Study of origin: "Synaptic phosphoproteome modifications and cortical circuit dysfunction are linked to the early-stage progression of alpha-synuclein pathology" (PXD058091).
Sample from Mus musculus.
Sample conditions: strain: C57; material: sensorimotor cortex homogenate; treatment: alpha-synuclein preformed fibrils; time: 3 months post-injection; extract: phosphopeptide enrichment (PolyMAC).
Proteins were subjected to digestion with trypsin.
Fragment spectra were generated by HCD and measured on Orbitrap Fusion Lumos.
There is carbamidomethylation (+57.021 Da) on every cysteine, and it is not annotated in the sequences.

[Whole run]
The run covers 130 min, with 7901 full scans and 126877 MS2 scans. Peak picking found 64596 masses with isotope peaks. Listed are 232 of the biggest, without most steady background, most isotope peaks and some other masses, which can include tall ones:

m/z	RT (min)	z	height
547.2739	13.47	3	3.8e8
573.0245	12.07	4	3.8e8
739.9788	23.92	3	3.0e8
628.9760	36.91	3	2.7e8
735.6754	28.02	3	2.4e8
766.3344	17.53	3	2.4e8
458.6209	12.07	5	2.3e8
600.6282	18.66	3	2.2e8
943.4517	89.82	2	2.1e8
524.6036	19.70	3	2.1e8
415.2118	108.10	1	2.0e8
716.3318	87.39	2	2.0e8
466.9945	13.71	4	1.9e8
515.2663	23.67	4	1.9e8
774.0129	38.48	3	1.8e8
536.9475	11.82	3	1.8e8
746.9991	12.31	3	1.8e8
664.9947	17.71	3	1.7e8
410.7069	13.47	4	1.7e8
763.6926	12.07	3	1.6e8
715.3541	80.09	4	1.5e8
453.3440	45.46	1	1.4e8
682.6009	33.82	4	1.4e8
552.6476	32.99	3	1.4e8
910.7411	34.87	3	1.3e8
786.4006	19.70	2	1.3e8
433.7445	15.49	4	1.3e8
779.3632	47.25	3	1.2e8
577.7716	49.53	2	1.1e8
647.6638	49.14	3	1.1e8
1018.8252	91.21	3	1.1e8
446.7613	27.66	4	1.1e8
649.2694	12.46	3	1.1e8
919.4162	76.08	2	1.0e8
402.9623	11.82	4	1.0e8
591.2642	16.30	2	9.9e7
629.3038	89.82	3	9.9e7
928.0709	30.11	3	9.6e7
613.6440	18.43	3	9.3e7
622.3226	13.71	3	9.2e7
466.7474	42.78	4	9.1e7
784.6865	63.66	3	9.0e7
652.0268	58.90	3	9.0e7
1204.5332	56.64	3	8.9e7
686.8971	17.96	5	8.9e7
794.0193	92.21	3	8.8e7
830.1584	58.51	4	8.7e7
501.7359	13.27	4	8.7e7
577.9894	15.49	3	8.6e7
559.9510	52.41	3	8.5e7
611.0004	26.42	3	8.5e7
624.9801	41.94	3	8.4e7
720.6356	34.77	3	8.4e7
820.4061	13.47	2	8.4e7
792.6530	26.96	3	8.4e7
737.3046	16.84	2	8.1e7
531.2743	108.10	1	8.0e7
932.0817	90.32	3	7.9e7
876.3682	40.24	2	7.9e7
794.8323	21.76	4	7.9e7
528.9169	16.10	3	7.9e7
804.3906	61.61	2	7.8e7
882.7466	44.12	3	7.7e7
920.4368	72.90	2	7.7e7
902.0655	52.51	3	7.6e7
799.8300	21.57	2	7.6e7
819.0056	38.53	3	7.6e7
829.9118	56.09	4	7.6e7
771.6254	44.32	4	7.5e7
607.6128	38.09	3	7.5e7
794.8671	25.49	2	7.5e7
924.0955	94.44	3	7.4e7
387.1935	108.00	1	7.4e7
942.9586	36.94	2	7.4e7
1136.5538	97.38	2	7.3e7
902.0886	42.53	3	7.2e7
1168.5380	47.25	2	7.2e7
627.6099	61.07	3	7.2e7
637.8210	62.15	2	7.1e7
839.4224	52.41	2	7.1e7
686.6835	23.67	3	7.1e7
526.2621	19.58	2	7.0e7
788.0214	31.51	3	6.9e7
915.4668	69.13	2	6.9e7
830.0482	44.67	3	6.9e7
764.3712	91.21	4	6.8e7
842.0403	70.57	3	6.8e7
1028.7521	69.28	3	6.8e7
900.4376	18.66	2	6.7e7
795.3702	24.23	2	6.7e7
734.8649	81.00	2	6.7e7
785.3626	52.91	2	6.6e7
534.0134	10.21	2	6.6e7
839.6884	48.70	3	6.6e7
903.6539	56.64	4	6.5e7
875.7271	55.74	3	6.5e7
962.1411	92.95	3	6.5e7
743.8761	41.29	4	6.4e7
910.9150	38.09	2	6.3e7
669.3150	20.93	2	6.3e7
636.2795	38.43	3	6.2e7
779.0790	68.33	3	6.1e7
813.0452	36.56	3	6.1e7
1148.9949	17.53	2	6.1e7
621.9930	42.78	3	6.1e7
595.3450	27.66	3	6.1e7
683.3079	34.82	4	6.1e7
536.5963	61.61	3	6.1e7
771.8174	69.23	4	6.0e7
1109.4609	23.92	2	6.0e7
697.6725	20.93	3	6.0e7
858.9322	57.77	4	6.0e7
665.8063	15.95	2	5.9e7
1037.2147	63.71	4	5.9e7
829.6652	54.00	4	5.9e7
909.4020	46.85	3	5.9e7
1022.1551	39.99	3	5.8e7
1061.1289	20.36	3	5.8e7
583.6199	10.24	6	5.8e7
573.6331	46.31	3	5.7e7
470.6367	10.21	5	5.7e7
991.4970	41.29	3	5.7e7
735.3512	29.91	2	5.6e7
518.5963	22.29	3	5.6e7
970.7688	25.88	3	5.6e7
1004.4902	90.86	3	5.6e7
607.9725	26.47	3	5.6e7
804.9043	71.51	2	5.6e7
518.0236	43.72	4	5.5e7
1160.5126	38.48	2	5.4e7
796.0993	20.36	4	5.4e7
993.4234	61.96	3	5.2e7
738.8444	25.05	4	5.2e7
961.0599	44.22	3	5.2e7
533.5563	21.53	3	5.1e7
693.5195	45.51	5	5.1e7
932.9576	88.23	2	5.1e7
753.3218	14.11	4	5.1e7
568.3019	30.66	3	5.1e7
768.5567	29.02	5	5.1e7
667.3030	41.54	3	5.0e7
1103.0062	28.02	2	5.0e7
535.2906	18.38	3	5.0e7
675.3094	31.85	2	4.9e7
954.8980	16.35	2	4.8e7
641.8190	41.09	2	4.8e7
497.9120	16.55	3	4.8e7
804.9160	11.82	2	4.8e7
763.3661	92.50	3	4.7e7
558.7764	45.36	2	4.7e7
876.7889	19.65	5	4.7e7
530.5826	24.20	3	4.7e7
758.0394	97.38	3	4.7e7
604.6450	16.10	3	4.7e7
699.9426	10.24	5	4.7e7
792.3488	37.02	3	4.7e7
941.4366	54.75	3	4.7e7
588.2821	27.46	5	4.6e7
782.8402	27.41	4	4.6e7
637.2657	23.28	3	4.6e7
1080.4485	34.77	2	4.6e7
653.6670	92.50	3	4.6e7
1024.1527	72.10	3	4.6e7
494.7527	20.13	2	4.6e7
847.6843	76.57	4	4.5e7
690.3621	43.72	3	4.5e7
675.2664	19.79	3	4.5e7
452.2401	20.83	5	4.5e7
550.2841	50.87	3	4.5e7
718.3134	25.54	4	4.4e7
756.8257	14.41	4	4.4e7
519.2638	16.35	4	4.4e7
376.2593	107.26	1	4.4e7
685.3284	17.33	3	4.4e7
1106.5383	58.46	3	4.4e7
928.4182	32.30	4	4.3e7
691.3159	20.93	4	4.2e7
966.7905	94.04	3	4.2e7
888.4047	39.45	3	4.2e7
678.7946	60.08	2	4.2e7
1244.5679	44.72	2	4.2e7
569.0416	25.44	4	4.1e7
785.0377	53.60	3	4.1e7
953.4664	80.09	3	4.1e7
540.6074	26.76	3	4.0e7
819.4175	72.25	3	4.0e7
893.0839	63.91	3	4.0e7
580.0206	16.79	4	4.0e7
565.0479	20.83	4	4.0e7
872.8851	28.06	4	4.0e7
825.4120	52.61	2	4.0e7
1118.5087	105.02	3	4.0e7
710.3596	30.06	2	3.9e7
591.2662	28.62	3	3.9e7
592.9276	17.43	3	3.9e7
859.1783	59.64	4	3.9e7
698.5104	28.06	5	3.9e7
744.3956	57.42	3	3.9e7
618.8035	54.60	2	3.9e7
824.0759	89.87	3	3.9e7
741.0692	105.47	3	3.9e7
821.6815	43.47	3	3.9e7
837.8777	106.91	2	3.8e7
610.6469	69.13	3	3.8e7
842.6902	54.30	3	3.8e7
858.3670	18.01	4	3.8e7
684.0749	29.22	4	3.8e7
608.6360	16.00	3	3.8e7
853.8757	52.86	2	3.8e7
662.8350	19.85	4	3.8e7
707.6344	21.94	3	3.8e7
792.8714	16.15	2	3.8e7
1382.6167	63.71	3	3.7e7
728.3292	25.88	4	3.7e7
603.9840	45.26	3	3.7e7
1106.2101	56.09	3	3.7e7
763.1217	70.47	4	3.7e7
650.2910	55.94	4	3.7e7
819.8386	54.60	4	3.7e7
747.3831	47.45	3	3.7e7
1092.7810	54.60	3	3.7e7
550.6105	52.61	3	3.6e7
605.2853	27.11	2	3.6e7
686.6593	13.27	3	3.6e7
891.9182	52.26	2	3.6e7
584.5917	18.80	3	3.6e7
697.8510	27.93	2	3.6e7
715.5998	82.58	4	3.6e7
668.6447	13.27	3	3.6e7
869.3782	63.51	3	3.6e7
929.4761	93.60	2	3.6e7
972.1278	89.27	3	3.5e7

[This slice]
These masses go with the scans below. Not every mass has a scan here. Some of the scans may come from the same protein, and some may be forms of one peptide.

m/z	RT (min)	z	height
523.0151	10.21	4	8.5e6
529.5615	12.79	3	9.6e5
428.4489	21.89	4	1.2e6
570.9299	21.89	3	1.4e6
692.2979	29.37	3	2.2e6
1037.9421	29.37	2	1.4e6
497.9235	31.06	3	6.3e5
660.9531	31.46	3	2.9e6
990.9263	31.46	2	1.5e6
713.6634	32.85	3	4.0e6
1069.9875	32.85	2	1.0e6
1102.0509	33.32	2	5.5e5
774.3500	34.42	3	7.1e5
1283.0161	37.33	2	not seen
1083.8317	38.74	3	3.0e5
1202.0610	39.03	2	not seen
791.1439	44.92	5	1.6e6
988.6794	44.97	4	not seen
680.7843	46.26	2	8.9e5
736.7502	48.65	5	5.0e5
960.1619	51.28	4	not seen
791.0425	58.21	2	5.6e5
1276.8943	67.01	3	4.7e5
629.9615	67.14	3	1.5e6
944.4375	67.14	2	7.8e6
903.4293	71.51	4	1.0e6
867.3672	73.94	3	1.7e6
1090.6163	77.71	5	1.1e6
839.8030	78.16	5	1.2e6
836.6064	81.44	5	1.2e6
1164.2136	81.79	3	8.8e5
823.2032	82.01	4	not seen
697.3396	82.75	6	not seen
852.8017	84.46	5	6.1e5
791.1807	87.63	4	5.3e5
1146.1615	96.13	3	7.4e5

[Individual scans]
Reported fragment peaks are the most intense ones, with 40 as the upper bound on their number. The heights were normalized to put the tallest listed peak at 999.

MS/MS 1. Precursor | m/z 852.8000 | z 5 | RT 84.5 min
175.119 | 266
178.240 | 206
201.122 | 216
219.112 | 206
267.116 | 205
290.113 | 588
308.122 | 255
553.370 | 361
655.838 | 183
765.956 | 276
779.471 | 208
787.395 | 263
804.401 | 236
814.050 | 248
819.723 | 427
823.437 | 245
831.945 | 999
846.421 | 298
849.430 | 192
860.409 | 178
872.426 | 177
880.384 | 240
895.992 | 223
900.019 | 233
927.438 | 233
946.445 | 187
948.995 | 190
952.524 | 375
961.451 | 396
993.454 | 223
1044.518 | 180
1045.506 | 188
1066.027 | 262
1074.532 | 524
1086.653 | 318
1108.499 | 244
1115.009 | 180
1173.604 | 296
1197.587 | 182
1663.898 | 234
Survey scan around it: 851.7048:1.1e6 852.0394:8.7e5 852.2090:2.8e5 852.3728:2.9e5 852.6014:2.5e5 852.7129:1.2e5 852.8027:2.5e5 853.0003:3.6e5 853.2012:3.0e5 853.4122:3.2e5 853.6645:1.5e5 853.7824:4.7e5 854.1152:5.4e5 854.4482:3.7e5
Annotated peaks: {"y15++": 831.945, "b3-H2O": 290.113, "y9": 1074.532, "y8": 961.451, "y17++": 952.524, "y7": 846.421, "y10": 1173.604, "b3": 308.122, "y15-NH3++": 823.437, "y16++": 895.992, "y11++": 655.838}
Top candidate: GSYMEVEDNRS(+79.97)QVET(+79.97)EDLILKPGVVHVIDIDRGEEK picked at isotope +1
Assignment confidence: low, 60%
Runners-up: GS(+79.97)YMEVEDNRS(+79.97)QVETEDLILKPGVVHVIDIDRGEEK picked at isotope +1 - very low, 15%; GS(+79.97)YMEVEDNRSQVET(+79.97)EDLILKPGVVHVIDIDRGEEK picked at isotope +1 - very low, 10%
The peaks do not settle the modification site.
From: Aquaporin-4 (Aqp4, A0A5F8MQ17)

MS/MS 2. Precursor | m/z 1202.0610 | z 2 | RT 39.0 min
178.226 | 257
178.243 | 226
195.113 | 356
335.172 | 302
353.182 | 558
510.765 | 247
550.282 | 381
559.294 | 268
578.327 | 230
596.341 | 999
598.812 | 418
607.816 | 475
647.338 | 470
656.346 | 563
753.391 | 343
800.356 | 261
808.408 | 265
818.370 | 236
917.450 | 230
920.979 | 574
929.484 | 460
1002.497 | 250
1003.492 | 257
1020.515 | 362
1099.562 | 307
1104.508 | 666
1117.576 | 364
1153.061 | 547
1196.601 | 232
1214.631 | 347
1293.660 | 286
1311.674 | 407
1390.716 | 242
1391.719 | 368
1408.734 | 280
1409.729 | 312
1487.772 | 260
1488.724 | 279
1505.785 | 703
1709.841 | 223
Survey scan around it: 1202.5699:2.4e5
Annotated peaks: {"y15": 1505.785, "y19-NH3++": 920.979, "y13++": 656.346, "internal APPS": 353.182, "prec-H3PO4++": 1153.061, "y12++": 607.816, "y13-H2O++": 647.338, "y19++": 929.484, "y12-H2O++": 598.812, "y13": 1311.674, "y14-NH3": 1391.719, "y11": 1117.576, "y10": 1020.515, "internal PP": 195.113, "y12": 1214.631, "y15++": 753.391, "y14 M+1": 1409.729, "y11-H2O": 1099.562, "y13-H2O": 1293.660, "y14": 1408.734, "y8-H2O": 808.408, "b9-H3PO4": 800.356, "y15-H2O": 1487.772, "y10-NH3": 1003.492, "y10-H2O": 1002.497, "y14-H2O": 1390.716, "y12-H2O": 1196.601}
Top candidate: S(+79.97)SYGAPPSAPPPPPPPPPQGGSQR
Assignment confidence: medium, 75%
Runners-up: SS(+79.97)YGAPPSAPPPPPPPPPQGGSQR - very low, 15%
The peaks do not settle the modification site.
From: Transmembrane protein 121B (Tmem121b, Q99MX7)

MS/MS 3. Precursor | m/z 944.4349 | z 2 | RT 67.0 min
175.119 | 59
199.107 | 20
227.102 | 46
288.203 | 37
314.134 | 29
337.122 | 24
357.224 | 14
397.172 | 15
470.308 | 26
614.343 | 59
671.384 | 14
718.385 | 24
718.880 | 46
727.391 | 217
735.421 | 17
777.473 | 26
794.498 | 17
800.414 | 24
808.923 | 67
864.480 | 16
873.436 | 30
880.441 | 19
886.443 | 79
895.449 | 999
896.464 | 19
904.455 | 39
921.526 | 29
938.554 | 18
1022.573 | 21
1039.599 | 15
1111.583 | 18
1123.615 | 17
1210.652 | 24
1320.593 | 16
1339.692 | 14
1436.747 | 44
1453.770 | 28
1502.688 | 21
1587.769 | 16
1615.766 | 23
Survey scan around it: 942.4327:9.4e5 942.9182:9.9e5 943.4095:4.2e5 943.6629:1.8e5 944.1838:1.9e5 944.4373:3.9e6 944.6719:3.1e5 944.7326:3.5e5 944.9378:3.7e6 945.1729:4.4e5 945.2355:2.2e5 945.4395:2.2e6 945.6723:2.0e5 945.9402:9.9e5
Annotated peaks: {"prec-H3PO4++": 895.449, "y14-H3PO4++": 727.391, "y15-H3PO4++": 808.923, "y12-H3PO4++": 614.343, "y1": 175.119, "internal PE": 227.102, "y2": 288.203, "internal PES": 314.134, "y14-H3PO4": 1453.770, "y4-H3PO4": 470.308, "b2": 337.122, "b15-H3PO4": 1615.766, "b14-H3PO4": 1502.688, "internal PE-CO": 199.107, "y9-H3PO4": 938.554, "y7-H3PO4": 794.498, "b12": 1320.593, "y10-H3PO4": 1039.599, "y3-H3PO4": 357.224}
Top candidate: (+42.01)-MYPESTTGSPARLS(+79.97)LR
Assignment confidence: high, 99%
From: Voltage-gated potassium channel subunit beta-2 (Kcnab2, P62482)

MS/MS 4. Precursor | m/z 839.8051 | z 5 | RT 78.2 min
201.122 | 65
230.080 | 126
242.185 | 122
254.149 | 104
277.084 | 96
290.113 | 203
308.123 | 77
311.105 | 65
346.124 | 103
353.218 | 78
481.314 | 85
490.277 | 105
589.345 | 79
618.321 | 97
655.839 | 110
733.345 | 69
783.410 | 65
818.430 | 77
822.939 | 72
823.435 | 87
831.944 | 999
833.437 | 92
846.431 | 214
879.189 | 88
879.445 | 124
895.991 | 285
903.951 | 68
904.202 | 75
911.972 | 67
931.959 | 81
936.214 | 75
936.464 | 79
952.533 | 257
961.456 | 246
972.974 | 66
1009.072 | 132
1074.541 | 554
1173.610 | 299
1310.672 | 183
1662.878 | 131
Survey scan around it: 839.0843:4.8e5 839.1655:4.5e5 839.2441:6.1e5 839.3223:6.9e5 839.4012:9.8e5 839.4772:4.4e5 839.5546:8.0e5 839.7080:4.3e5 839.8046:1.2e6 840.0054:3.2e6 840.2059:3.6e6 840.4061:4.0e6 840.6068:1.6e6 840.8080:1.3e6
Annotated peaks: {"y15++": 831.944, "y9": 1074.541, "y10": 1173.610, "y16++": 895.991, "y17++": 952.533, "y8": 961.456, "y7": 846.431, "b3-H2O": 290.113, "y11": 1310.672, "y18++": 1009.072, "y15": 1662.878, "internal LK": 242.185, "y11++": 655.839, "internal PGVVH": 490.277, "internal PGV": 254.149, "internal TED": 346.124, "y5": 618.321, "internal M(+15.99)E": 277.084, "y15-NH3++": 823.435, "internal PGVVHV": 589.345, "internal PGVV": 353.218, "b3": 308.123, "y15-H2O++": 822.939, "y6": 733.345, "y14++": 783.410, "internal YM(+15.99)": 311.105}
Top candidate: GSYM(+15.99)EVEDNRS(+79.97)QVETEDLILKPGVVHVIDIDRGEEK
Assignment confidence: low, 50%
Runners-up: GSYM(+15.99)EVEDNRSQVET(+79.97)EDLILKPGVVHVIDIDRGEEK - very low, 25%; GS(+79.97)YM(+15.99)EVEDNRSQVETEDLILKPGVVHVIDIDRGEEK - very low, 15%
The peaks do not settle the modification site.
From: Aquaporin-4 (Aqp4, A0A5F8MQ17)

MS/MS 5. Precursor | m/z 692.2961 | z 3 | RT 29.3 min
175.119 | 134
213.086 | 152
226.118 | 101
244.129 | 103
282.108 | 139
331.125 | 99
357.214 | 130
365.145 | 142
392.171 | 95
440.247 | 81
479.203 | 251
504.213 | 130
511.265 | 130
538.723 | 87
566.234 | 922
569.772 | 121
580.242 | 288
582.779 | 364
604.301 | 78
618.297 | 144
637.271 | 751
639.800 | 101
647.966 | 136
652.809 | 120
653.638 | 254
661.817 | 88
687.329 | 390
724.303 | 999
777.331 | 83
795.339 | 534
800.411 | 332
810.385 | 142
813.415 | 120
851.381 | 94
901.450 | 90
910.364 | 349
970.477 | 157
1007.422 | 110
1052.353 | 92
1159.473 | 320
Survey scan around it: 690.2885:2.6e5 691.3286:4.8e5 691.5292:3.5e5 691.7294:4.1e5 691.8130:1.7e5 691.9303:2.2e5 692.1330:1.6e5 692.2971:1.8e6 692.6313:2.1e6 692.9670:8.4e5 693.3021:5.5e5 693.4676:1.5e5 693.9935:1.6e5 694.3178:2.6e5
Annotated peaks: {"y7": 724.303, "y5": 566.234, "y6": 637.271, "y8": 795.339, "b7": 687.329, "y9": 910.364, "b8": 800.411, "y4": 479.203, "b10-H3PO4": 970.477, "internal PD": 213.086, "y1": 175.119, "y10++": 504.213, "b3": 357.214, "y10": 1007.422, "b2": 244.129, "b2-H2O": 226.118, "internal TGGD": 331.125, "y3": 392.171, "y11-H3PO4++": 538.723, "y8-H2O": 777.331, "b4-H2O": 440.247}
Top candidate: KDLTGGDLTS(+79.97)PDASASSCGR
Assignment confidence: high, 98%
From: Neurabin-1 (Ppp1r9a, Q7TN74)

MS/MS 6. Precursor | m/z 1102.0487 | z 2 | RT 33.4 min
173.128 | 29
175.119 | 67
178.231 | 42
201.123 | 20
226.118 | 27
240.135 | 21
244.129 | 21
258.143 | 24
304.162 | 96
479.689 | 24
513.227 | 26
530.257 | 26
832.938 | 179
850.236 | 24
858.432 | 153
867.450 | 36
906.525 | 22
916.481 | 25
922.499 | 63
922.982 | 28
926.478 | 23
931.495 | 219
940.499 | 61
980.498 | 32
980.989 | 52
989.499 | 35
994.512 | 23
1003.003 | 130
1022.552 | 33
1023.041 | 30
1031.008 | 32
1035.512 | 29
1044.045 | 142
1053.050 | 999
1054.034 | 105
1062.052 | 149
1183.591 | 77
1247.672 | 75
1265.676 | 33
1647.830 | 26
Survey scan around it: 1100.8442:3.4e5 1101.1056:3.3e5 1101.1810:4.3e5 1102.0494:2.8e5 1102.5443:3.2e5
Annotated peaks: no assignments
Top candidate: unidentified

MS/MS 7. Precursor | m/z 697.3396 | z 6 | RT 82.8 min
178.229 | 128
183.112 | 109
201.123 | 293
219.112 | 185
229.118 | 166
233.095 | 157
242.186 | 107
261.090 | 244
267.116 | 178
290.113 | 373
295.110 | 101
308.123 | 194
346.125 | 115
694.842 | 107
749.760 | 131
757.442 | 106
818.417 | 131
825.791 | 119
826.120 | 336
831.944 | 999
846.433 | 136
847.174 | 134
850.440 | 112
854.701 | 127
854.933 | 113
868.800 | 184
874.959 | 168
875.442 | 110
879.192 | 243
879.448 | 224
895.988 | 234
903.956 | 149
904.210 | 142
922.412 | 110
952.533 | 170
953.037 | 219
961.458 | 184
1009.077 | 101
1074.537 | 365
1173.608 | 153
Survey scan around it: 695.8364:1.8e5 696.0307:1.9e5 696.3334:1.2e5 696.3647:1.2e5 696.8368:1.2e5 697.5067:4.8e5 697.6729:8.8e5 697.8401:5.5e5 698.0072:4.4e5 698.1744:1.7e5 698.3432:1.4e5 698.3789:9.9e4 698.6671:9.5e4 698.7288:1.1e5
Annotated peaks: {"y15++": 831.944, "b3-H2O": 290.113, "y9": 1074.537, "y22+++ M+1": 826.120, "internal EV-CO": 201.123, "internal ME": 261.090, "y16++": 895.988, "y17++ M+1": 953.037, "b3": 308.123, "y23+++": 868.800, "y8": 961.458, "internal YM-CO": 267.116, "y17++": 952.533, "internal EV": 229.118, "internal ME-CO": 233.095, "y10": 1173.608, "y7": 846.433, "y22+++": 825.791, "internal TED": 346.125, "internal LK": 242.186, "internal YM": 295.110, "y18++": 1009.077}
Top candidate: GSYMEVEDNRS(+79.97)QVETEDLILKPGVVHVIDIDRGEEK
Assignment confidence: low, 45%
Runners-up: GSYMEVEDNRSQVET(+79.97)EDLILKPGVVHVIDIDRGEEK - very low, 25%; GS(+79.97)YMEVEDNRSQVETEDLILKPGVVHVIDIDRGEEK - very low, 15%
The peaks do not settle the modification site.
From: Aquaporin-4 (Aqp4, A0A5F8MQ17)

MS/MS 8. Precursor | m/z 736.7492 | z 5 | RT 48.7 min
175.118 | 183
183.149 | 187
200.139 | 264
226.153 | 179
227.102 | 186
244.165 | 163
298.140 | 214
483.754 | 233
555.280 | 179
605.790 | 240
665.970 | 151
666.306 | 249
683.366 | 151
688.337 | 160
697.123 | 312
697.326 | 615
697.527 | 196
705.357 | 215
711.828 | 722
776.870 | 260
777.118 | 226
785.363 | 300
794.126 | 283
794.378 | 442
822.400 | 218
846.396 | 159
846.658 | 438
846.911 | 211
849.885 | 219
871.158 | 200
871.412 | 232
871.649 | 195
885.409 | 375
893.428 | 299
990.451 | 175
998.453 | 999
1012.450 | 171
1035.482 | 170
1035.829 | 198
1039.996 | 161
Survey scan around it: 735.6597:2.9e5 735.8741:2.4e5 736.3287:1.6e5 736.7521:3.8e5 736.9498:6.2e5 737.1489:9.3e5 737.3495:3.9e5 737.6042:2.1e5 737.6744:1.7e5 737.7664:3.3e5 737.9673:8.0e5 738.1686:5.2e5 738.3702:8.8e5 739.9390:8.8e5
Annotated peaks: {"y16++": 998.453, "y11++": 711.828, "y14++": 885.409, "y12++": 785.363, "y22+++": 893.428, "b2": 200.139, "y16+++ M+1": 666.306, "y9++": 605.790, "y7++": 483.754, "y13++": 849.885, "internal PEA": 298.140, "y1": 175.118, "internal PKEEA": 555.280, "y16+++": 665.970}
Top candidate: AKPLS(+79.97)PEAQPKEEAKPEAEFPDEDEETRLYR
Assignment confidence: fairly high, 90%
From: RNA-binding protein 33 (Rbm33, Q9CXK9)

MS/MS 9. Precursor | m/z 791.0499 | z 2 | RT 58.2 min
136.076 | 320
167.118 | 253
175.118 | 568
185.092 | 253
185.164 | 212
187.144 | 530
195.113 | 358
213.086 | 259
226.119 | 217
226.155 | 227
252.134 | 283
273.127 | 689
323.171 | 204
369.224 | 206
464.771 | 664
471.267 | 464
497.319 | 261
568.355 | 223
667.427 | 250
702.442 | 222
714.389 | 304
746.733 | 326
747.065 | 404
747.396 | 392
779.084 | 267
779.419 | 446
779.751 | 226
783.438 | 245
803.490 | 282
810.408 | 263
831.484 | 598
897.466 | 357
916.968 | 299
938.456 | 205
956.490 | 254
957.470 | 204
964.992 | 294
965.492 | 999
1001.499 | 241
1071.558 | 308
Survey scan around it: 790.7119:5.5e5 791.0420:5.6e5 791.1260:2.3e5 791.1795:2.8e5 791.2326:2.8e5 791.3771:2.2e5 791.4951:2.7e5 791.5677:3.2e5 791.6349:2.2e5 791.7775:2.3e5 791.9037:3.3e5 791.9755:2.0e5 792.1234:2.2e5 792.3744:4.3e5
Annotated peaks: no assignments
Top candidate: unassigned

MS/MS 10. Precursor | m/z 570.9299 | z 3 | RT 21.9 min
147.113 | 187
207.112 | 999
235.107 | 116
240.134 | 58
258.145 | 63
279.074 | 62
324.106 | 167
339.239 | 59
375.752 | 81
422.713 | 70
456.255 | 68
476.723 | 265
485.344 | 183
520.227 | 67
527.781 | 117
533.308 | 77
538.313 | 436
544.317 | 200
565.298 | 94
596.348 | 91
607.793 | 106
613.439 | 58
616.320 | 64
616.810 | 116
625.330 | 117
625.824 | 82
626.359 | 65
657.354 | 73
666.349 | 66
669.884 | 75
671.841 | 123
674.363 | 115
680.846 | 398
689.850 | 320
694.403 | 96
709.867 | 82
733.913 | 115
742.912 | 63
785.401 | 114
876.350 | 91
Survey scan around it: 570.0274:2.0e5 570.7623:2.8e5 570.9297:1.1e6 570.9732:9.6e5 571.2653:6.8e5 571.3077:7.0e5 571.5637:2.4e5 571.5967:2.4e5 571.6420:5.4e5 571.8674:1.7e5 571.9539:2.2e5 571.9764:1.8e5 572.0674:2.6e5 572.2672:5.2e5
Annotated peaks: {"a2": 207.112, "y12-H3PO4++": 689.850, "y1": 147.113, "y4": 485.344, "y11-H3PO4++": 625.330, "b2": 235.107, "y6++": 375.752, "y9++": 533.308, "internal KPL": 339.239, "y5": 613.439}
Top candidate: SFES(+79.97)DAEDHKPLKK
Assignment confidence: high, 99%
From: a variant or close relative of Neuronal cell adhesion molecule (Nrcam, Q810U4)

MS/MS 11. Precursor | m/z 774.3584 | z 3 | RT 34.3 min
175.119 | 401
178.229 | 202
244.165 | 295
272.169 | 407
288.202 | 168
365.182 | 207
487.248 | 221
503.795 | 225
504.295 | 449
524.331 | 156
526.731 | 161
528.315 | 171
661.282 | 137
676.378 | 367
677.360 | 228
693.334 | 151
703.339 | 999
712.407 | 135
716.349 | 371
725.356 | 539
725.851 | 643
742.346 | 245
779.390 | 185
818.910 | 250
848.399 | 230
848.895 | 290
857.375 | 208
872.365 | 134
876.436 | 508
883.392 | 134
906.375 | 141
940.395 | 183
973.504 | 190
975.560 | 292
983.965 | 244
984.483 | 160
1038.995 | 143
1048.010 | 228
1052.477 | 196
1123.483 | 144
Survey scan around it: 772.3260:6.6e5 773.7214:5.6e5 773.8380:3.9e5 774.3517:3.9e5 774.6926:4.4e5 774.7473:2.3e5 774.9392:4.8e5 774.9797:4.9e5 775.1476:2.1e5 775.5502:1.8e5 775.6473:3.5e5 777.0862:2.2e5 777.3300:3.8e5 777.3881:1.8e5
Annotated peaks: {"y8": 876.436, "y1": 175.119, "y16-H3PO4++ M+1": 848.895, "y16-H3PO4++": 848.399, "y20-H3PO4++": 1048.010, "y9++": 487.248, "y19-H2O++": 1052.477, "y9": 973.504, "y7": 779.390, "b5": 528.315, "y2": 288.202, "y10-NH3": 1123.483}
Top candidate: KAQLSPPSDQES(+79.97)PPSSETSIR
Assignment confidence: medium, 75%
Runners-up: KAQLSPPS(+79.97)DQESPPSSETSIR - very low, 10%
The peaks do not settle the modification site.
From: Chloride channel protein 2 (Clcn2, Q9R0A1)

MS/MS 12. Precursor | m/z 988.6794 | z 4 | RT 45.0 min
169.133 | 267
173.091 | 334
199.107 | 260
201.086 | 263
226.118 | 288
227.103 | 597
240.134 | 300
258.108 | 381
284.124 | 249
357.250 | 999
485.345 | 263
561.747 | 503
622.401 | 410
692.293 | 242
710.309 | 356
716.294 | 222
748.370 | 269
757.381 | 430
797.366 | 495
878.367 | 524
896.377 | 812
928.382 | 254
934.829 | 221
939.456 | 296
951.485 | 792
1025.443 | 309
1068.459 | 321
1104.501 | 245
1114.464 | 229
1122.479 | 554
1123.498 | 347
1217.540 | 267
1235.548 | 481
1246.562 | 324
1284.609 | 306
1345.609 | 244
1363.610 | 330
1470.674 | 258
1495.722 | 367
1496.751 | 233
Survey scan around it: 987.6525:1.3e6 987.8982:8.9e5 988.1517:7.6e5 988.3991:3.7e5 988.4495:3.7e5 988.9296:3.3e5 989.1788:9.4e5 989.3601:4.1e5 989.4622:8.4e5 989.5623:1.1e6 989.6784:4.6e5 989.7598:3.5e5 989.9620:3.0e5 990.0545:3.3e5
Annotated peaks: {"y3": 357.250, "b8": 896.377, "internal PE": 227.103, "b10": 1122.479, "b8-H2O": 878.367, "b10++": 561.747, "b11": 1235.548, "y5": 622.401, "b6": 710.309, "internal AE-CO": 173.091, "b12": 1363.610, "b19++": 1068.459, "y11-H3PO4": 1284.609, "b2-H2O": 240.134, "internal QP": 226.118, "b11-H2O": 1217.540, "internal AE": 201.086, "y4": 485.345, "internal PE-CO": 199.107, "y13-H3PO4": 1470.674, "y16-H2O++": 928.382, "internal ADP": 284.124, "b12-H2O": 1345.609, "b6-H2O": 692.293, "internal PMKEDD": 716.294}
Top candidate: EKEDAHADPEIQPMKEDDGTFGEYS(+79.97)DAEDHKPLK
Assignment confidence: fairly high, 85%
From: Neuronal cell adhesion molecule (Nrcam, Q810U4)

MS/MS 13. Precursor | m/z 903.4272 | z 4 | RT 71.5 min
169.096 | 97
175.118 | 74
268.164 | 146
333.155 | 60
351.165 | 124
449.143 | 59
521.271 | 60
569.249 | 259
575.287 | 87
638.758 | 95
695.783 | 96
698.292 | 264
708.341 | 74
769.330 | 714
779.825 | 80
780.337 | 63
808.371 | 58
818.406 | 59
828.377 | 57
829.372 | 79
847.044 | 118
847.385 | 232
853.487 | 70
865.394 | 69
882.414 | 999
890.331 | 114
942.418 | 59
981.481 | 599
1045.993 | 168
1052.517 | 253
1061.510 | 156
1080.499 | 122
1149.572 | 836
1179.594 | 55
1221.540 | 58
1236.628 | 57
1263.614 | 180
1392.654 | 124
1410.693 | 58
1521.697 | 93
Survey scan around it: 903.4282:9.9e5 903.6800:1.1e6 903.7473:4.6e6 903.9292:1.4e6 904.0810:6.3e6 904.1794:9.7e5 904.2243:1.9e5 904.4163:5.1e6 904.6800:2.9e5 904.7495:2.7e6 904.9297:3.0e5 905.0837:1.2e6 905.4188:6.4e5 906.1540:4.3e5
Annotated peaks: {"y23++": 1061.510, "y1": 175.118, "y7": 853.487, "y17++": 818.406, "y14": 1410.693, "y12": 1236.628}
Top candidate: VMLPNS(+79.97)PEALGQATPGTSSGPGASSGPGGDHSELIVR
Assignment confidence: low, 40%
Runners-up: VMLPNSPEALGQAT(+79.97)PGTSSGPGASSGPGGDHSELIVR - very low, 15%
The peaks do not settle the modification site.
From: Elongation factor 1-delta (Eef1d, Q91VK2), if the peptide is right

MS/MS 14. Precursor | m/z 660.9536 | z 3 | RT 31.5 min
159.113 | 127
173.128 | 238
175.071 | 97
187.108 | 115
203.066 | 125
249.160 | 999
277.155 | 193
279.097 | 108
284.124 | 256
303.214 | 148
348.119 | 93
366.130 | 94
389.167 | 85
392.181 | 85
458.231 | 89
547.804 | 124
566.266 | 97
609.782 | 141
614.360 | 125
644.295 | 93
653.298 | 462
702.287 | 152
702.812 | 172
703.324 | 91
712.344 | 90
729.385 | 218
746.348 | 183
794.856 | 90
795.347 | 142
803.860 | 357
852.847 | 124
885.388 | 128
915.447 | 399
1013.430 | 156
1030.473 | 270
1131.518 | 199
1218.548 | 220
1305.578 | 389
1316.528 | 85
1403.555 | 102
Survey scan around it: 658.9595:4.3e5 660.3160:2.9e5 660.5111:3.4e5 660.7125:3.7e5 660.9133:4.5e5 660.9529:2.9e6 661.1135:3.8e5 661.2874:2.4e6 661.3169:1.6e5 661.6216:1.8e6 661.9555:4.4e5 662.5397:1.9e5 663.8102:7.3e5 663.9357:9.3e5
Annotated peaks: {"a2": 249.160, "y12-H3PO4++": 653.298, "y8-H3PO4": 915.447, "y12-H3PO4": 1305.578, "y15-H3PO4++": 803.860, "y9-H3PO4": 1030.473, "y11-H3PO4": 1218.548, "y6-H3PO4": 729.385, "y10-H3PO4": 1131.518, "b2": 277.155, "y14-H3PO4++": 746.348, "y8": 1013.430, "y12++": 702.287, "y2": 303.214, "y14++": 795.347, "y11-H3PO4++": 609.782, "y16-H3PO4++": 885.388, "internal SV-CO": 159.113, "internal DS": 203.066, "y5-H3PO4": 614.360, "y15++": 852.847, "internal SV": 187.108, "internal YD": 279.097, "y12": 1403.555, "internal SS": 175.071, "y10-H3PO4++": 566.266, "internal YDS": 366.130, "internal YDS-H2O": 348.119, "y5": 712.344, "y8-H3PO4++": 458.231, "b3": 392.181, "internal DSVS": 389.167, "y11": 1316.528}
Top candidate: LYDSVSSTDGEDS(+79.97)LERK
Assignment confidence: high, 99%
From: Neurabin-1 (Ppp1r9a, Q7TN74)

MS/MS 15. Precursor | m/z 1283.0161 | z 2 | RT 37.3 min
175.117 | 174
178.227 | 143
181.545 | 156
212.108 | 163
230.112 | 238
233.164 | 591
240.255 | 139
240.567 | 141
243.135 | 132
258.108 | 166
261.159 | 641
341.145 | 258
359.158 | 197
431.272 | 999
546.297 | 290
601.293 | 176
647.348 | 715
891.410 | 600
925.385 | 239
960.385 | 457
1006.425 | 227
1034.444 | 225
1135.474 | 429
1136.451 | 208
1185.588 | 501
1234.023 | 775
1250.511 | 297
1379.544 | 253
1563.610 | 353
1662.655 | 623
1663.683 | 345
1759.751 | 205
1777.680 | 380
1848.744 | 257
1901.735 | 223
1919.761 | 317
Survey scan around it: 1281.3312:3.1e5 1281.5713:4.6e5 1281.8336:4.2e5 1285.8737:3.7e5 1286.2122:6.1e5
Annotated peaks: {"y4": 431.272, "prec-H3PO4++": 1234.023, "y6": 647.348, "b2": 261.159, "y15-H3PO4": 1662.655, "y8": 891.410, "a2": 233.164, "y18-H3PO4++": 960.385, "y10": 1135.474, "y16-H3PO4": 1777.680, "y14-H3PO4": 1563.610, "y18-H3PO4": 1919.761, "y11": 1250.511, "y5": 546.297, "y17-H3PO4": 1848.744, "y12": 1379.544, "internal SAA": 230.112, "y9": 1006.425, "b6-H2O": 601.293, "internal AAD": 258.108, "internal LE": 243.135}
Top candidate: FLESAAADVS(+79.97)DEDEDEDTDGRAK
Assignment confidence: high, 99%
From: Striatin (Strn, O55106)

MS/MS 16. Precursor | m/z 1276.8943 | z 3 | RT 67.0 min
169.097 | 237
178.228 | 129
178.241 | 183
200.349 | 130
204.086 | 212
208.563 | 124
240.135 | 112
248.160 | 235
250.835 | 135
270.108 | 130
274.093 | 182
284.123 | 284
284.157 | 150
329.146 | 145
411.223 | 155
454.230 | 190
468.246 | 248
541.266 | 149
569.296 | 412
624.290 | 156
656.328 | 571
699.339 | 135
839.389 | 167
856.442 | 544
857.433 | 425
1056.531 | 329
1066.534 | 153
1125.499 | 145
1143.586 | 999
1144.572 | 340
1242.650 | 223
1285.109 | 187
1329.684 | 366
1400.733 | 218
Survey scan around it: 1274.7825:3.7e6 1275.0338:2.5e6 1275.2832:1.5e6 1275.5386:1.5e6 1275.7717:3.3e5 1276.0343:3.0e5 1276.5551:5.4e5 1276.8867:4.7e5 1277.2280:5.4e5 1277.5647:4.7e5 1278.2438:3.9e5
Annotated peaks: {"y11": 1143.586, "y6": 656.328, "y8": 856.442, "y5": 569.296, "y13": 1329.684, "internal DPA": 284.123, "y4": 468.246, "internal PA": 169.097, "y2": 248.160, "y12": 1242.650, "y14": 1400.733, "internal PVQE": 454.230, "b9-H3PO4": 839.389, "y3": 411.223, "b3": 284.157, "b5": 541.266, "internal QEA": 329.146, "b7": 699.339}
Top candidate: SPVQEASS(+79.97)ATDTDTNSQEDPADTASVSSLSLSTGYTK picked at isotope +1
Assignment confidence: very low, 20%
Runners-up: SPVQEASSATDTDTNS(+79.97)QEDPADTASVSSLSLSTGYTK picked at isotope +1 - very low, 20%; SPVQEAS(+79.97)SATDTDTNSQEDPADTASVSSLSLSTGYTK picked at isotope +1 - very low, 15%; SPVQEASSATDT(+79.97)DTNSQEDPADTASVSSLSLSTGYTK picked at isotope +1 - very low, 10%
The peaks do not settle the modification site.
From: Protein FAM91A1 (Fam91a1, Q3UVG3), if the peptide is right

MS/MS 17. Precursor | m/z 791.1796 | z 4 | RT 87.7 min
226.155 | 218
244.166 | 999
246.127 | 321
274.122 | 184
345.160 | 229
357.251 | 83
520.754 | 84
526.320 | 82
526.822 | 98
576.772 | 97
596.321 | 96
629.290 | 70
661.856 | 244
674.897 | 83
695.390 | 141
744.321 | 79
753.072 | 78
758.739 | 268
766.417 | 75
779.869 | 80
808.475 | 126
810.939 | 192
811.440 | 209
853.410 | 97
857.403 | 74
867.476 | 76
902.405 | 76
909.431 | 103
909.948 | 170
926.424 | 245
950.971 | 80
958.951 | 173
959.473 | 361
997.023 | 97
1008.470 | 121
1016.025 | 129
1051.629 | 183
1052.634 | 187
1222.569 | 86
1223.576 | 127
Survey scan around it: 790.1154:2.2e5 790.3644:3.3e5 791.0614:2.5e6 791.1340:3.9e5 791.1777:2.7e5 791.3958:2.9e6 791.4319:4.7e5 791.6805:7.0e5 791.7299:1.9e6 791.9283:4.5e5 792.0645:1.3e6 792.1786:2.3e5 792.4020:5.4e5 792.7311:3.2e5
Annotated peaks: {"y12++": 661.856, "y15++ M+1": 811.440, "y15++": 810.939, "y16++": 867.476}
Top candidate: LKPGKS(+79.97)LPLGVEELGQLPLAEGPCGRPLR
Assignment confidence: low, 60%
From: Regulator of G-protein signaling 14 (Rgs14, P97492), if the peptide is right

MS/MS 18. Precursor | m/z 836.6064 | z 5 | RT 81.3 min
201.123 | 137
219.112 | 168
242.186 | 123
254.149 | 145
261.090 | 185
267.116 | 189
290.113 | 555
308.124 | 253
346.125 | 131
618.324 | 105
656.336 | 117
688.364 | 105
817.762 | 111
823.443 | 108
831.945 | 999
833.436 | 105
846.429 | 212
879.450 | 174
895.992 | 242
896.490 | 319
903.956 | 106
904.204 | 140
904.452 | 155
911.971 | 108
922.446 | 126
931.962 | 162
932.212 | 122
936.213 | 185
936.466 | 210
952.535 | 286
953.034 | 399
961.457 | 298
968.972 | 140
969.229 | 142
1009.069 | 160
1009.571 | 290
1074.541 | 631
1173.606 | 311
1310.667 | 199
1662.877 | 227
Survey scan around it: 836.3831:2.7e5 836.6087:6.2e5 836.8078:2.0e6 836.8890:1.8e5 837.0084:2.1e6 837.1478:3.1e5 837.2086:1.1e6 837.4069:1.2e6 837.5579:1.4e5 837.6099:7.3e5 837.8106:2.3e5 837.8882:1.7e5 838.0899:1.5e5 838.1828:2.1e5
Annotated peaks: {"y15++": 831.945, "y9": 1074.541, "b3-H2O": 290.113, "y17++ M+1": 953.034, "y16++ M+1": 896.490, "y10": 1173.606, "y8": 961.457, "y18++ M+1": 1009.571, "y17++": 952.535, "b3": 308.124, "y16++": 895.992, "y15": 1662.877, "y7": 846.429, "y11": 1310.667, "internal ME": 261.090, "y18++": 1009.069, "internal PGV": 254.149, "internal TED": 346.125, "internal LK": 242.186, "y5": 618.324}
Top candidate: GSYMEVEDNRS(+79.97)QVETEDLILKPGVVHVIDIDRGEEK
Assignment confidence: low, 50%
Runners-up: GSYMEVEDNRSQVET(+79.97)EDLILKPGVVHVIDIDRGEEK - very low, 25%; GS(+79.97)YMEVEDNRSQVETEDLILKPGVVHVIDIDRGEEK - very low, 15%
The peaks do not settle the modification site.
From: Aquaporin-4 (Aqp4, A0A5F8MQ17)

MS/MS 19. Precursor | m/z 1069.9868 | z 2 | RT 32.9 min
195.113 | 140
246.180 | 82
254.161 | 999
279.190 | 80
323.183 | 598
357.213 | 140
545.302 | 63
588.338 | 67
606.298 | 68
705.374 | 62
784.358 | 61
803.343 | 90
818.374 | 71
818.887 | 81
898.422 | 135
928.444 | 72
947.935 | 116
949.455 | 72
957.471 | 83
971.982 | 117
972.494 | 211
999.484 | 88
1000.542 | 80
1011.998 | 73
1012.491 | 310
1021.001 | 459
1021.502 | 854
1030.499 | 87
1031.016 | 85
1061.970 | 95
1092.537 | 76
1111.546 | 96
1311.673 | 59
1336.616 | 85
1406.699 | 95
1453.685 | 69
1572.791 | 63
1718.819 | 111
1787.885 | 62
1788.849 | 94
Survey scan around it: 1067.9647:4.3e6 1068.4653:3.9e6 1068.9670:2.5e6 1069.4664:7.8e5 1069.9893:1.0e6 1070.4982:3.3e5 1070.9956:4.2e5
Annotated peaks: {"b2": 254.161, "prec-H3PO4++ M+1": 1021.502, "b3-H3PO4": 323.183, "prec-H3PO4++": 1021.001, "y3-H2O": 357.213, "b17-H3PO4++": 898.422, "b18-H3PO4++": 947.935, "y16": 1718.819, "b7": 803.343, "y2": 246.180, "b11-H3PO4": 1092.537, "y8": 949.455, "b14-H3PO4": 1453.685, "b6-H3PO4": 606.298, "y5": 588.338, "b7-H3PO4": 705.374, "b15-H3PO4++": 784.358}
Top candidate: RPS(+79.97)PGEVSKGDTMENVEVK
Assignment confidence: fairly high, 90%
From: Neurabin-1 (Ppp1r9a, Q7TN74)

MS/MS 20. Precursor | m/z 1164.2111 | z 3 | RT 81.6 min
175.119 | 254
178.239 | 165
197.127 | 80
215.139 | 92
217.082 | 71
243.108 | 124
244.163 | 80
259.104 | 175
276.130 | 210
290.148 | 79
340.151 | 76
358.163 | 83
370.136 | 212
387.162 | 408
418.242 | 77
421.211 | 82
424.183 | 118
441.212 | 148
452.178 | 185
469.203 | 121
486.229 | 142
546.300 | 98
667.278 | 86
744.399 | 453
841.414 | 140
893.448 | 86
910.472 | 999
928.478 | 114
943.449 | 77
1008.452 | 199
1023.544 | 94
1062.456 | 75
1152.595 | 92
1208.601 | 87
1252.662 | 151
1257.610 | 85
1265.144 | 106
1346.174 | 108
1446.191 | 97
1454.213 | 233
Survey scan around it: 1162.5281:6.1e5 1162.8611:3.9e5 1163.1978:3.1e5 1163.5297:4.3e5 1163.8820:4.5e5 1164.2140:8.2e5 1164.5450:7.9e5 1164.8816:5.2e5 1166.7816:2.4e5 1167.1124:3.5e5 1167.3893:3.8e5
Annotated peaks: {"y8-H3PO4": 910.472, "y6": 744.399, "b4": 387.162, "y1": 175.119, "b4-NH3": 370.136, "y8": 1008.452, "b3": 259.104, "b5": 486.229, "internal NQ": 243.108, "b5-NH3": 469.203, "y4": 546.300, "y10-H3PO4": 1152.595, "y2": 290.148, "y3": 418.242, "internal SE": 217.082}
Top candidate: SGNQVSEYISNTFLDKQNDVEIPS(+79.97)PTQKDR picked at isotope +1
Assignment confidence: fairly high, 90%
From: Phosphodiesterase (Pde4b, B1AWC9)

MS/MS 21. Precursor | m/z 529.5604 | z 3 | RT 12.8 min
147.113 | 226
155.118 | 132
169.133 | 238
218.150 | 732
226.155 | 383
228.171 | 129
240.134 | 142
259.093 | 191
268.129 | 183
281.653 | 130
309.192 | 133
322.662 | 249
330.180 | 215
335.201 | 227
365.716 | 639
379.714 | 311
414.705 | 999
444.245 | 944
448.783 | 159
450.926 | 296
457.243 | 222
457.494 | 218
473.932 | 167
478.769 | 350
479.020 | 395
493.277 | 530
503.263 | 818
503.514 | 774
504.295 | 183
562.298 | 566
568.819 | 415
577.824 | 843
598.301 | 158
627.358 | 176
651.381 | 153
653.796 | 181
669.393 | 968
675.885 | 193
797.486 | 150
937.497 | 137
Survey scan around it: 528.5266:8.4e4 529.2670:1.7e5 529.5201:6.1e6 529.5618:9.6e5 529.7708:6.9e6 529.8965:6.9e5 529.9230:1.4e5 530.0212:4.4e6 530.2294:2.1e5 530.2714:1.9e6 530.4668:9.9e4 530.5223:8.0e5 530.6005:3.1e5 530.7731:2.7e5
Annotated peaks: {"y1": 147.113, "y13++": 653.796, "b3-H3PO4": 240.134}
Top candidate: S(+79.97)LGSGESESESRPGK
Assignment confidence: low, 55%
From: Regulator of G-protein signaling 14 (Rgs14, P97492), if the peptide is right

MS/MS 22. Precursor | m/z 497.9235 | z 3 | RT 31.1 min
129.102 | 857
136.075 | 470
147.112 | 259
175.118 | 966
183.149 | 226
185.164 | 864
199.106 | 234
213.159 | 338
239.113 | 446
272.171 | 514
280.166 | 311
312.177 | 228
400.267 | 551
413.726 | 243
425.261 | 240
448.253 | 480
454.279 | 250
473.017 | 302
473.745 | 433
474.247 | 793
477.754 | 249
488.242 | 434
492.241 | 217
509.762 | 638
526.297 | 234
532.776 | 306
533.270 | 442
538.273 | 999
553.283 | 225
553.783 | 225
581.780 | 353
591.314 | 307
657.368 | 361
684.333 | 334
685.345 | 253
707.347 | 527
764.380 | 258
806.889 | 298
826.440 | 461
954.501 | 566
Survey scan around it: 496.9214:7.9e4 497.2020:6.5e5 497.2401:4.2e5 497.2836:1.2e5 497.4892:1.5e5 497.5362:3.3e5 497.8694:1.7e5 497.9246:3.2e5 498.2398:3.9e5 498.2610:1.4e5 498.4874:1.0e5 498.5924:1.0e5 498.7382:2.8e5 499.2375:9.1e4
Annotated peaks: no assignments
Top candidate: unknown

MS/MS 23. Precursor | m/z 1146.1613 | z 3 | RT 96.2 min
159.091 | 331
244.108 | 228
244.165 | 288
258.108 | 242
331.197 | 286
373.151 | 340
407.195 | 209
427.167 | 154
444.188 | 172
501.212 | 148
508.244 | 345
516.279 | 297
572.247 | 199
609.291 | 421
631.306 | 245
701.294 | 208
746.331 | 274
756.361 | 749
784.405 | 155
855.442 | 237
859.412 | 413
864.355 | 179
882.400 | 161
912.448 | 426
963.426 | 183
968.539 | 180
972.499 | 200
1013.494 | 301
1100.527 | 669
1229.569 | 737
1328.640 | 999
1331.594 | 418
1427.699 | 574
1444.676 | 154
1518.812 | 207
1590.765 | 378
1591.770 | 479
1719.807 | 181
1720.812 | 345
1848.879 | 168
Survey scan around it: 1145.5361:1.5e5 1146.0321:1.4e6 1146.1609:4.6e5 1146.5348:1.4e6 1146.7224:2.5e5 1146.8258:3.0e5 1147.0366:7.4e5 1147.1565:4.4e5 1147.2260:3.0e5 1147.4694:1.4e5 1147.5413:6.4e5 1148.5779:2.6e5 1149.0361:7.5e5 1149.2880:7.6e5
Annotated peaks: {"y12": 1331.594, "y8": 859.412, "y5": 516.279, "y2": 244.165, "y3": 331.197, "y7": 746.331, "y6": 631.306, "y9": 972.499, "b10": 968.539, "y13": 1444.676}
Top candidate: TPGLSQSLALSS(+79.97)DES(+79.97)LDMIDDEILDDGQSPK
Assignment confidence: low, 40%
Runners-up: TPGLSQSLALS(+79.97)SDES(+79.97)LDMIDDEILDDGQSPK - very low, 30%; TPGLSQSLALS(+79.97)S(+79.97)DESLDMIDDEILDDGQSPK - very low, 15%
The peaks do not settle the modification site.
From: Neurabin-1 (Ppp1r9a, Q7TN74)
Looks chimeric with: WGEAGAEYVVESTGVFTTMEK (2+), giving b2 244.108, b3 373.151, y3 407.195, b4 444.188, b5 501.212, y4 508.244, b6 572.247, y5 609.291, y6 756.361, b8 864.355, y8 912.448, b9 963.426, y9 1013.494, y10 1100.527, y11 1229.569, y12 1328.640, y13 1427.699, y14 1590.765, y15 1719.807

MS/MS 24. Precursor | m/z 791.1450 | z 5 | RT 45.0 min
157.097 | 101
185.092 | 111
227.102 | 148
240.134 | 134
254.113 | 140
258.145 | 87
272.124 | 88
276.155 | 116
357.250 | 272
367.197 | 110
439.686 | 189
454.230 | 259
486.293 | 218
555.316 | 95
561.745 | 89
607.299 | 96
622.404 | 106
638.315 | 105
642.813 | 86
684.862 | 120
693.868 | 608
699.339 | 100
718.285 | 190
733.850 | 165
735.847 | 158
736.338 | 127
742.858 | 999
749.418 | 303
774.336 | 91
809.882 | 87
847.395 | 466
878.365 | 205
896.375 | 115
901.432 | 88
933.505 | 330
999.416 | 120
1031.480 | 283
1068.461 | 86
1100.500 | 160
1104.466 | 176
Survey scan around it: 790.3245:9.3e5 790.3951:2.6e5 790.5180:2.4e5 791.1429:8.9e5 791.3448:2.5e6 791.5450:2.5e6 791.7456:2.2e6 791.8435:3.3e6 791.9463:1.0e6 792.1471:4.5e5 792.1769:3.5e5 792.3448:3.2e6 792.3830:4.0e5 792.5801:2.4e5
The same neutral mass as scan 12, at another charge and at about the same time. The peaks in common include that scan's b8, b10++, b19++, y3 and y5.
Annotated peaks: {"y3": 357.250, "b8-H2O": 878.365, "b8-H2O++": 439.686, "b10-H2O": 1104.466, "y13-H3PO4++": 735.847, "b2-H2O": 240.134, "b8": 896.375, "b3-H2O++": 185.092, "y5": 622.404, "b10++": 561.745, "b2": 258.145, "y11-H3PO4++": 642.813, "b19++": 1068.461}
Top candidate: EKEDAHADPEIQPMKEDDGTFGEYS(+79.97)DAEDHKPLK
Assignment confidence: low, 55%
From: Neuronal cell adhesion molecule (Nrcam, Q810U4), if the peptide is right

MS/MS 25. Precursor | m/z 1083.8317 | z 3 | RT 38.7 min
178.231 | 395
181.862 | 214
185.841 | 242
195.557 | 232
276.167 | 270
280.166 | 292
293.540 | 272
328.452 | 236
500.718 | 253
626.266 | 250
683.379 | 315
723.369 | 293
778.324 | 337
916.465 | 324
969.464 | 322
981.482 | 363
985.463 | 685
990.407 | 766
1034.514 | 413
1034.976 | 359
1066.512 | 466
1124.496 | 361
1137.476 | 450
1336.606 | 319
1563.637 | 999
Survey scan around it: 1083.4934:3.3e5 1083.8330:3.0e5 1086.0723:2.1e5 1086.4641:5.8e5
Annotated peaks: {"y13": 1563.637, "y8": 990.407, "y9": 1137.476, "y6": 778.324, "internal PKEEAK": 683.379, "b3-NH3": 280.166, "y2": 276.167}
Top candidate: AKPLS(+79.97)PEAQPKEEAKPEAEFPDEDEETR picked at isotope +2
Assignment confidence: low, 55%
From: RNA-binding protein 33 (Rbm33, Q9CXK9), if the peptide is right

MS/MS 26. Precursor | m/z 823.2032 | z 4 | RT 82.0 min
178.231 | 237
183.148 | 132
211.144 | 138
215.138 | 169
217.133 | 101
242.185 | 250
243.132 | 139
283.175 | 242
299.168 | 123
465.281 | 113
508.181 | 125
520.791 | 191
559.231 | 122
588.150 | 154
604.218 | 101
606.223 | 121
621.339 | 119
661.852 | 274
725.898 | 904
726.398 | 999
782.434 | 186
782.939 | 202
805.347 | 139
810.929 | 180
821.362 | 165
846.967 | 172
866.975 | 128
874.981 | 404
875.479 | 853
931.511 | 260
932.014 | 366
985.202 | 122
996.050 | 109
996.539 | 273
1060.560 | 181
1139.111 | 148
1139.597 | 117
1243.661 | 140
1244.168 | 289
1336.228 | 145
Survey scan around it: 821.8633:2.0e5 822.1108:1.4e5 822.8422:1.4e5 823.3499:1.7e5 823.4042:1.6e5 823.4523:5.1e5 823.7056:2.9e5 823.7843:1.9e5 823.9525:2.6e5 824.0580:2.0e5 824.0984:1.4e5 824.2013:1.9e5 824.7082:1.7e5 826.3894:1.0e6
Annotated peaks: {"y13++ M+1": 726.398, "y13++": 725.898, "y16++": 874.981, "y17++ M+1": 932.014, "y23++ M+1": 1244.168, "b28+++": 996.539, "y17++": 931.511, "b2": 242.185, "internal KPG": 283.175, "y14++ M+1": 782.939, "y9++": 520.791, "y14++": 782.434, "y19++": 1060.560, "y23++": 1243.661, "internal LGQ": 299.168, "y18++": 996.050}
Top candidate: LKPGKS(+79.97)LPLGVEELGQLPLAEGPCGRPLRK
Assignment confidence: fairly high, 90%
From: Regulator of G-protein signaling 14 (Rgs14, P97492)

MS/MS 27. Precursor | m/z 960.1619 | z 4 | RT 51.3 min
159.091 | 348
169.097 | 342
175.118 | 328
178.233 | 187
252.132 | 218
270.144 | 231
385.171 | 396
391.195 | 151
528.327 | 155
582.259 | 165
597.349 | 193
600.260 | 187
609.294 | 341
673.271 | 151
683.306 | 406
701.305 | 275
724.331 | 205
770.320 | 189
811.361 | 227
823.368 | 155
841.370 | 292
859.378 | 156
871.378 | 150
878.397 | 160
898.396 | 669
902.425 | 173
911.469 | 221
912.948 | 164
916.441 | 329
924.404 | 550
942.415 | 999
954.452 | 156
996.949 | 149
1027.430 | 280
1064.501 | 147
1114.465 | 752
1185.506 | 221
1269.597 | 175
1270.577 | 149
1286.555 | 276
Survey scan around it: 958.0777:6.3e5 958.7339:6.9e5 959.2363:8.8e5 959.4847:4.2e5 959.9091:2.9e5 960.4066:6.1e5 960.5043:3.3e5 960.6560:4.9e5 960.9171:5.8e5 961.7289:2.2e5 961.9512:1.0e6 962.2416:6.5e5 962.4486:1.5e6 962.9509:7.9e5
Annotated peaks: {"y10": 1114.465, "y8": 898.396, "b17-NH3++": 924.404, "Imm-W": 159.091, "y5": 609.294, "y1": 175.118, "y9": 1027.430, "y12": 1286.555, "y7": 811.361, "y11": 1185.506, "y6": 724.331, "b6-H3PO4": 597.349, "b5": 528.327, "y3": 391.195}
Top candidate: RTAAKS(+79.97)PDLSNQNSDQANEEWETASESSDFASER
Assignment confidence: medium, 70%
Runners-up: RTAAKSPDLS(+79.97)NQNSDQANEEWETASESSDFASER - very low, 10%; RTAAKSPDLSNQNS(+79.97)DQANEEWETASESSDFASER - very low, 5%
The peaks do not settle the modification site.
From: Protein PRRC2A (Prrc2a, Q7TSC1)

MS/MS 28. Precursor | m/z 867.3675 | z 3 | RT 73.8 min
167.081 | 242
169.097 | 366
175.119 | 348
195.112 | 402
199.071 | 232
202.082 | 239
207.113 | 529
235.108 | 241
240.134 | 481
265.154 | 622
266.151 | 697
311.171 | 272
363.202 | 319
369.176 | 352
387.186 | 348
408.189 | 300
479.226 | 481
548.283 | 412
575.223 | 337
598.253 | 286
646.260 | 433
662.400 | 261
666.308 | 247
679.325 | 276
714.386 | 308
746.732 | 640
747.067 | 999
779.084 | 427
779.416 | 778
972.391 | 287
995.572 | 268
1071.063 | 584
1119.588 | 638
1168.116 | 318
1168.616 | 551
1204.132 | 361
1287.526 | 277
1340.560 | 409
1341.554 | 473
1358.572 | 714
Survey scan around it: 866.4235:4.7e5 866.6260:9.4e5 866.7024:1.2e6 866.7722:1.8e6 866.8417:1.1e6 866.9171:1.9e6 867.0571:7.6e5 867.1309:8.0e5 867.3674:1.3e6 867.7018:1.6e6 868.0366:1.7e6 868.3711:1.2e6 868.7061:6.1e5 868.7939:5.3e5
Annotated peaks: {"b13": 1358.572, "y2": 265.154, "b2-H2O": 240.134, "b13-NH3": 1341.554, "internal PS(+79.97)PVNA": 646.260, "b13-H2O": 1340.560, "b3-H2O": 369.176, "b3": 387.186, "internal PS(+79.97)PVN": 575.223, "b12": 1287.526, "internal PVN": 311.171, "b6-H2O": 666.308}
Top candidate: EKEPAEGNESSEAPS(+79.97)PVNAMNSFV
Assignment confidence: low, 55%
Runners-up: EKEPAEGNESSEAPSPVNAMNS(+79.97)FV - very low, 5%
The peaks do not settle the modification site.
From: Neuronal cell adhesion molecule (Nrcam, Q810U4), if the peptide is right

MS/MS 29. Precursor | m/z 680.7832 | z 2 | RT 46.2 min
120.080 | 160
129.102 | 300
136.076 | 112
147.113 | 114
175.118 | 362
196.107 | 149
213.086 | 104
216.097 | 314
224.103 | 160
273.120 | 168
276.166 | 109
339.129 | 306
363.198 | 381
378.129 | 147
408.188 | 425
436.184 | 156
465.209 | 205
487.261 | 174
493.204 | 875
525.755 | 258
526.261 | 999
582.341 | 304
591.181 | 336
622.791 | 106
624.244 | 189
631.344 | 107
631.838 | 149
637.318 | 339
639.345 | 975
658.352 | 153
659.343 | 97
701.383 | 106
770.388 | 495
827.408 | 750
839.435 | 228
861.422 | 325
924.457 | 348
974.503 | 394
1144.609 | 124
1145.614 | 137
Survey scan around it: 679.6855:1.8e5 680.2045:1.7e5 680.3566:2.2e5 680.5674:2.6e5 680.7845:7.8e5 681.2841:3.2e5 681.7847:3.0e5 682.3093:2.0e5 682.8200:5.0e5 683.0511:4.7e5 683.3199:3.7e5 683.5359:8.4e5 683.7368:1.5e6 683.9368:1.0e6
Annotated peaks: {"y4": 526.261, "y5": 639.345, "b6-H3PO4": 493.204, "y7": 827.408, "y6": 770.388, "y3": 363.198, "y1": 175.118, "y8": 924.457, "b6": 591.181, "b4-H3PO4": 339.129, "y10-H3PO4++": 525.755, "b7-H3PO4": 624.244, "b5-H3PO4": 436.184, "Imm-Y": 136.076, "y2": 276.166, "b2": 213.086}
Top candidate: (-17.03)-QTGS(+79.97)PGMIYSTR
Assignment confidence: high, 99%
From: Voltage-gated potassium channel subunit beta-2 (Kcnab2, P62482)

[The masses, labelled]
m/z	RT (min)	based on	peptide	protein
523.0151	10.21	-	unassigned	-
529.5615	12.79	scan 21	S(+79.97)LGSGESESESRPGK (uncertain)	Rgs14, if the peptide is right
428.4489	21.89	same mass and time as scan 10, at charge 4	SFES(+79.97)DAEDHKPLKK	a variant or close relative of Nrcam
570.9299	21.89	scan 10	SFES(+79.97)DAEDHKPLKK	a variant or close relative of Nrcam
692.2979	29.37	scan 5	KDLTGGDLTS(+79.97)PDASASSCGR	Ppp1r9a
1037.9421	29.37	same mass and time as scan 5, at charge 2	KDLTGGDLTS(+79.97)PDASASSCGR	Ppp1r9a
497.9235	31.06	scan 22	unassigned	-
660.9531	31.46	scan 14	LYDSVSSTDGEDS(+79.97)LERK	Ppp1r9a
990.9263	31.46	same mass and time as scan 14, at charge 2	LYDSVSSTDGEDS(+79.97)LERK	Ppp1r9a
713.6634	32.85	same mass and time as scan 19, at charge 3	RPS(+79.97)PGEVSKGDTMENVEVK	Ppp1r9a
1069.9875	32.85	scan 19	RPS(+79.97)PGEVSKGDTMENVEVK	Ppp1r9a
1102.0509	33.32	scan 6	unassigned	-
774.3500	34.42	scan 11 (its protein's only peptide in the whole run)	KAQLSPPSDQES(+79.97)PPSSETSIR (site uncertain)	Clcn2 (rests on one peptide)
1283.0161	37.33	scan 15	FLESAAADVS(+79.97)DEDEDEDTDGRAK	Strn
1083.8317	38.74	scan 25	AKPLS(+79.97)PEAQPKEEAKPEAEFPDEDEETR picked at isotope +2 (uncertain)	Rbm33, if the peptide is right
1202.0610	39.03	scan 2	S(+79.97)SYGAPPSAPPPPPPPPPQGGSQR (site uncertain)	Tmem121b
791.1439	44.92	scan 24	EKEDAHADPEIQPMKEDDGTFGEYS(+79.97)DAEDHKPLK (uncertain)	Nrcam, if the peptide is right
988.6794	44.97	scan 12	EKEDAHADPEIQPMKEDDGTFGEYS(+79.97)DAEDHKPLK	Nrcam
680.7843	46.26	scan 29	(-17.03)-QTGS(+79.97)PGMIYSTR	Kcnab2
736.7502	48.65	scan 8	AKPLS(+79.97)PEAQPKEEAKPEAEFPDEDEETRLYR	Rbm33
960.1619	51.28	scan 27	RTAAKS(+79.97)PDLSNQNSDQANEEWETASESSDFASER (site uncertain)	Prrc2a
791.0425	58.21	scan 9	unassigned	-
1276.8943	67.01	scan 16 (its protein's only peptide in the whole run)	SPVQEASS(+79.97)ATDTDTNSQEDPADTASVSSLSLSTGYTK picked at isotope +1 (only a guess)	Fam91a1, if the peptide is right (rests on one peptide)
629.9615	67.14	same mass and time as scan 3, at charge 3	(+42.01)-MYPESTTGSPARLS(+79.97)LR	Kcnab2
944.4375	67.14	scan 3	(+42.01)-MYPESTTGSPARLS(+79.97)LR	Kcnab2
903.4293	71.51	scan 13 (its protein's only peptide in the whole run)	VMLPNS(+79.97)PEALGQATPGTSSGPGASSGPGGDHSELIVR (only a guess)	Eef1d, if the peptide is right (rests on one peptide)
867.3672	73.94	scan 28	EKEPAEGNESSEAPS(+79.97)PVNAMNSFV (uncertain)	Nrcam, if the peptide is right
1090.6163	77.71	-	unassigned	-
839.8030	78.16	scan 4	GSYM(+15.99)EVEDNRS(+79.97)QVETEDLILKPGVVHVIDIDRGEEK (site uncertain)	Aqp4
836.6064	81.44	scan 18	GSYMEVEDNRS(+79.97)QVETEDLILKPGVVHVIDIDRGEEK (site uncertain)	Aqp4
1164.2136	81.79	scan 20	SGNQVSEYISNTFLDKQNDVEIPS(+79.97)PTQKDR picked at isotope +1	Pde4b
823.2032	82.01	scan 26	LKPGKS(+79.97)LPLGVEELGQLPLAEGPCGRPLRK	Rgs14
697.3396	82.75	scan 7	GSYMEVEDNRS(+79.97)QVETEDLILKPGVVHVIDIDRGEEK (site uncertain)	Aqp4
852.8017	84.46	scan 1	GSYMEVEDNRS(+79.97)QVET(+79.97)EDLILKPGVVHVIDIDRGEEK picked at isotope +1 (site uncertain)	Aqp4
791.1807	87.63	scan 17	LKPGKS(+79.97)LPLGVEELGQLPLAEGPCGRPLR (uncertain)	Rgs14, if the peptide is right
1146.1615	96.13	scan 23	TPGLSQSLALSS(+79.97)DES(+79.97)LDMIDDEILDDGQSPK (site uncertain)	Ppp1r9a

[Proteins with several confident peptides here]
- Scans 3 and 29: 2 peptides of Voltage-gated potassium channel subunit beta-2 (Kcnab2, P62482). These scans cover residues 1-28 of its 367 residues.
- Scans 5, 14, 19 and 23: 4 peptides of Neurabin-1 (Ppp1r9a, Q7TN74). These scans cover residues 363-382, 839-857, 904-920 and 947-977 of its 1095 residues.
- Scans 10 and 12: 2 peptides of Neuronal cell adhesion molecule (Nrcam, Q810U4) or of its close relatives. Scans 24 and 28 may belong here too.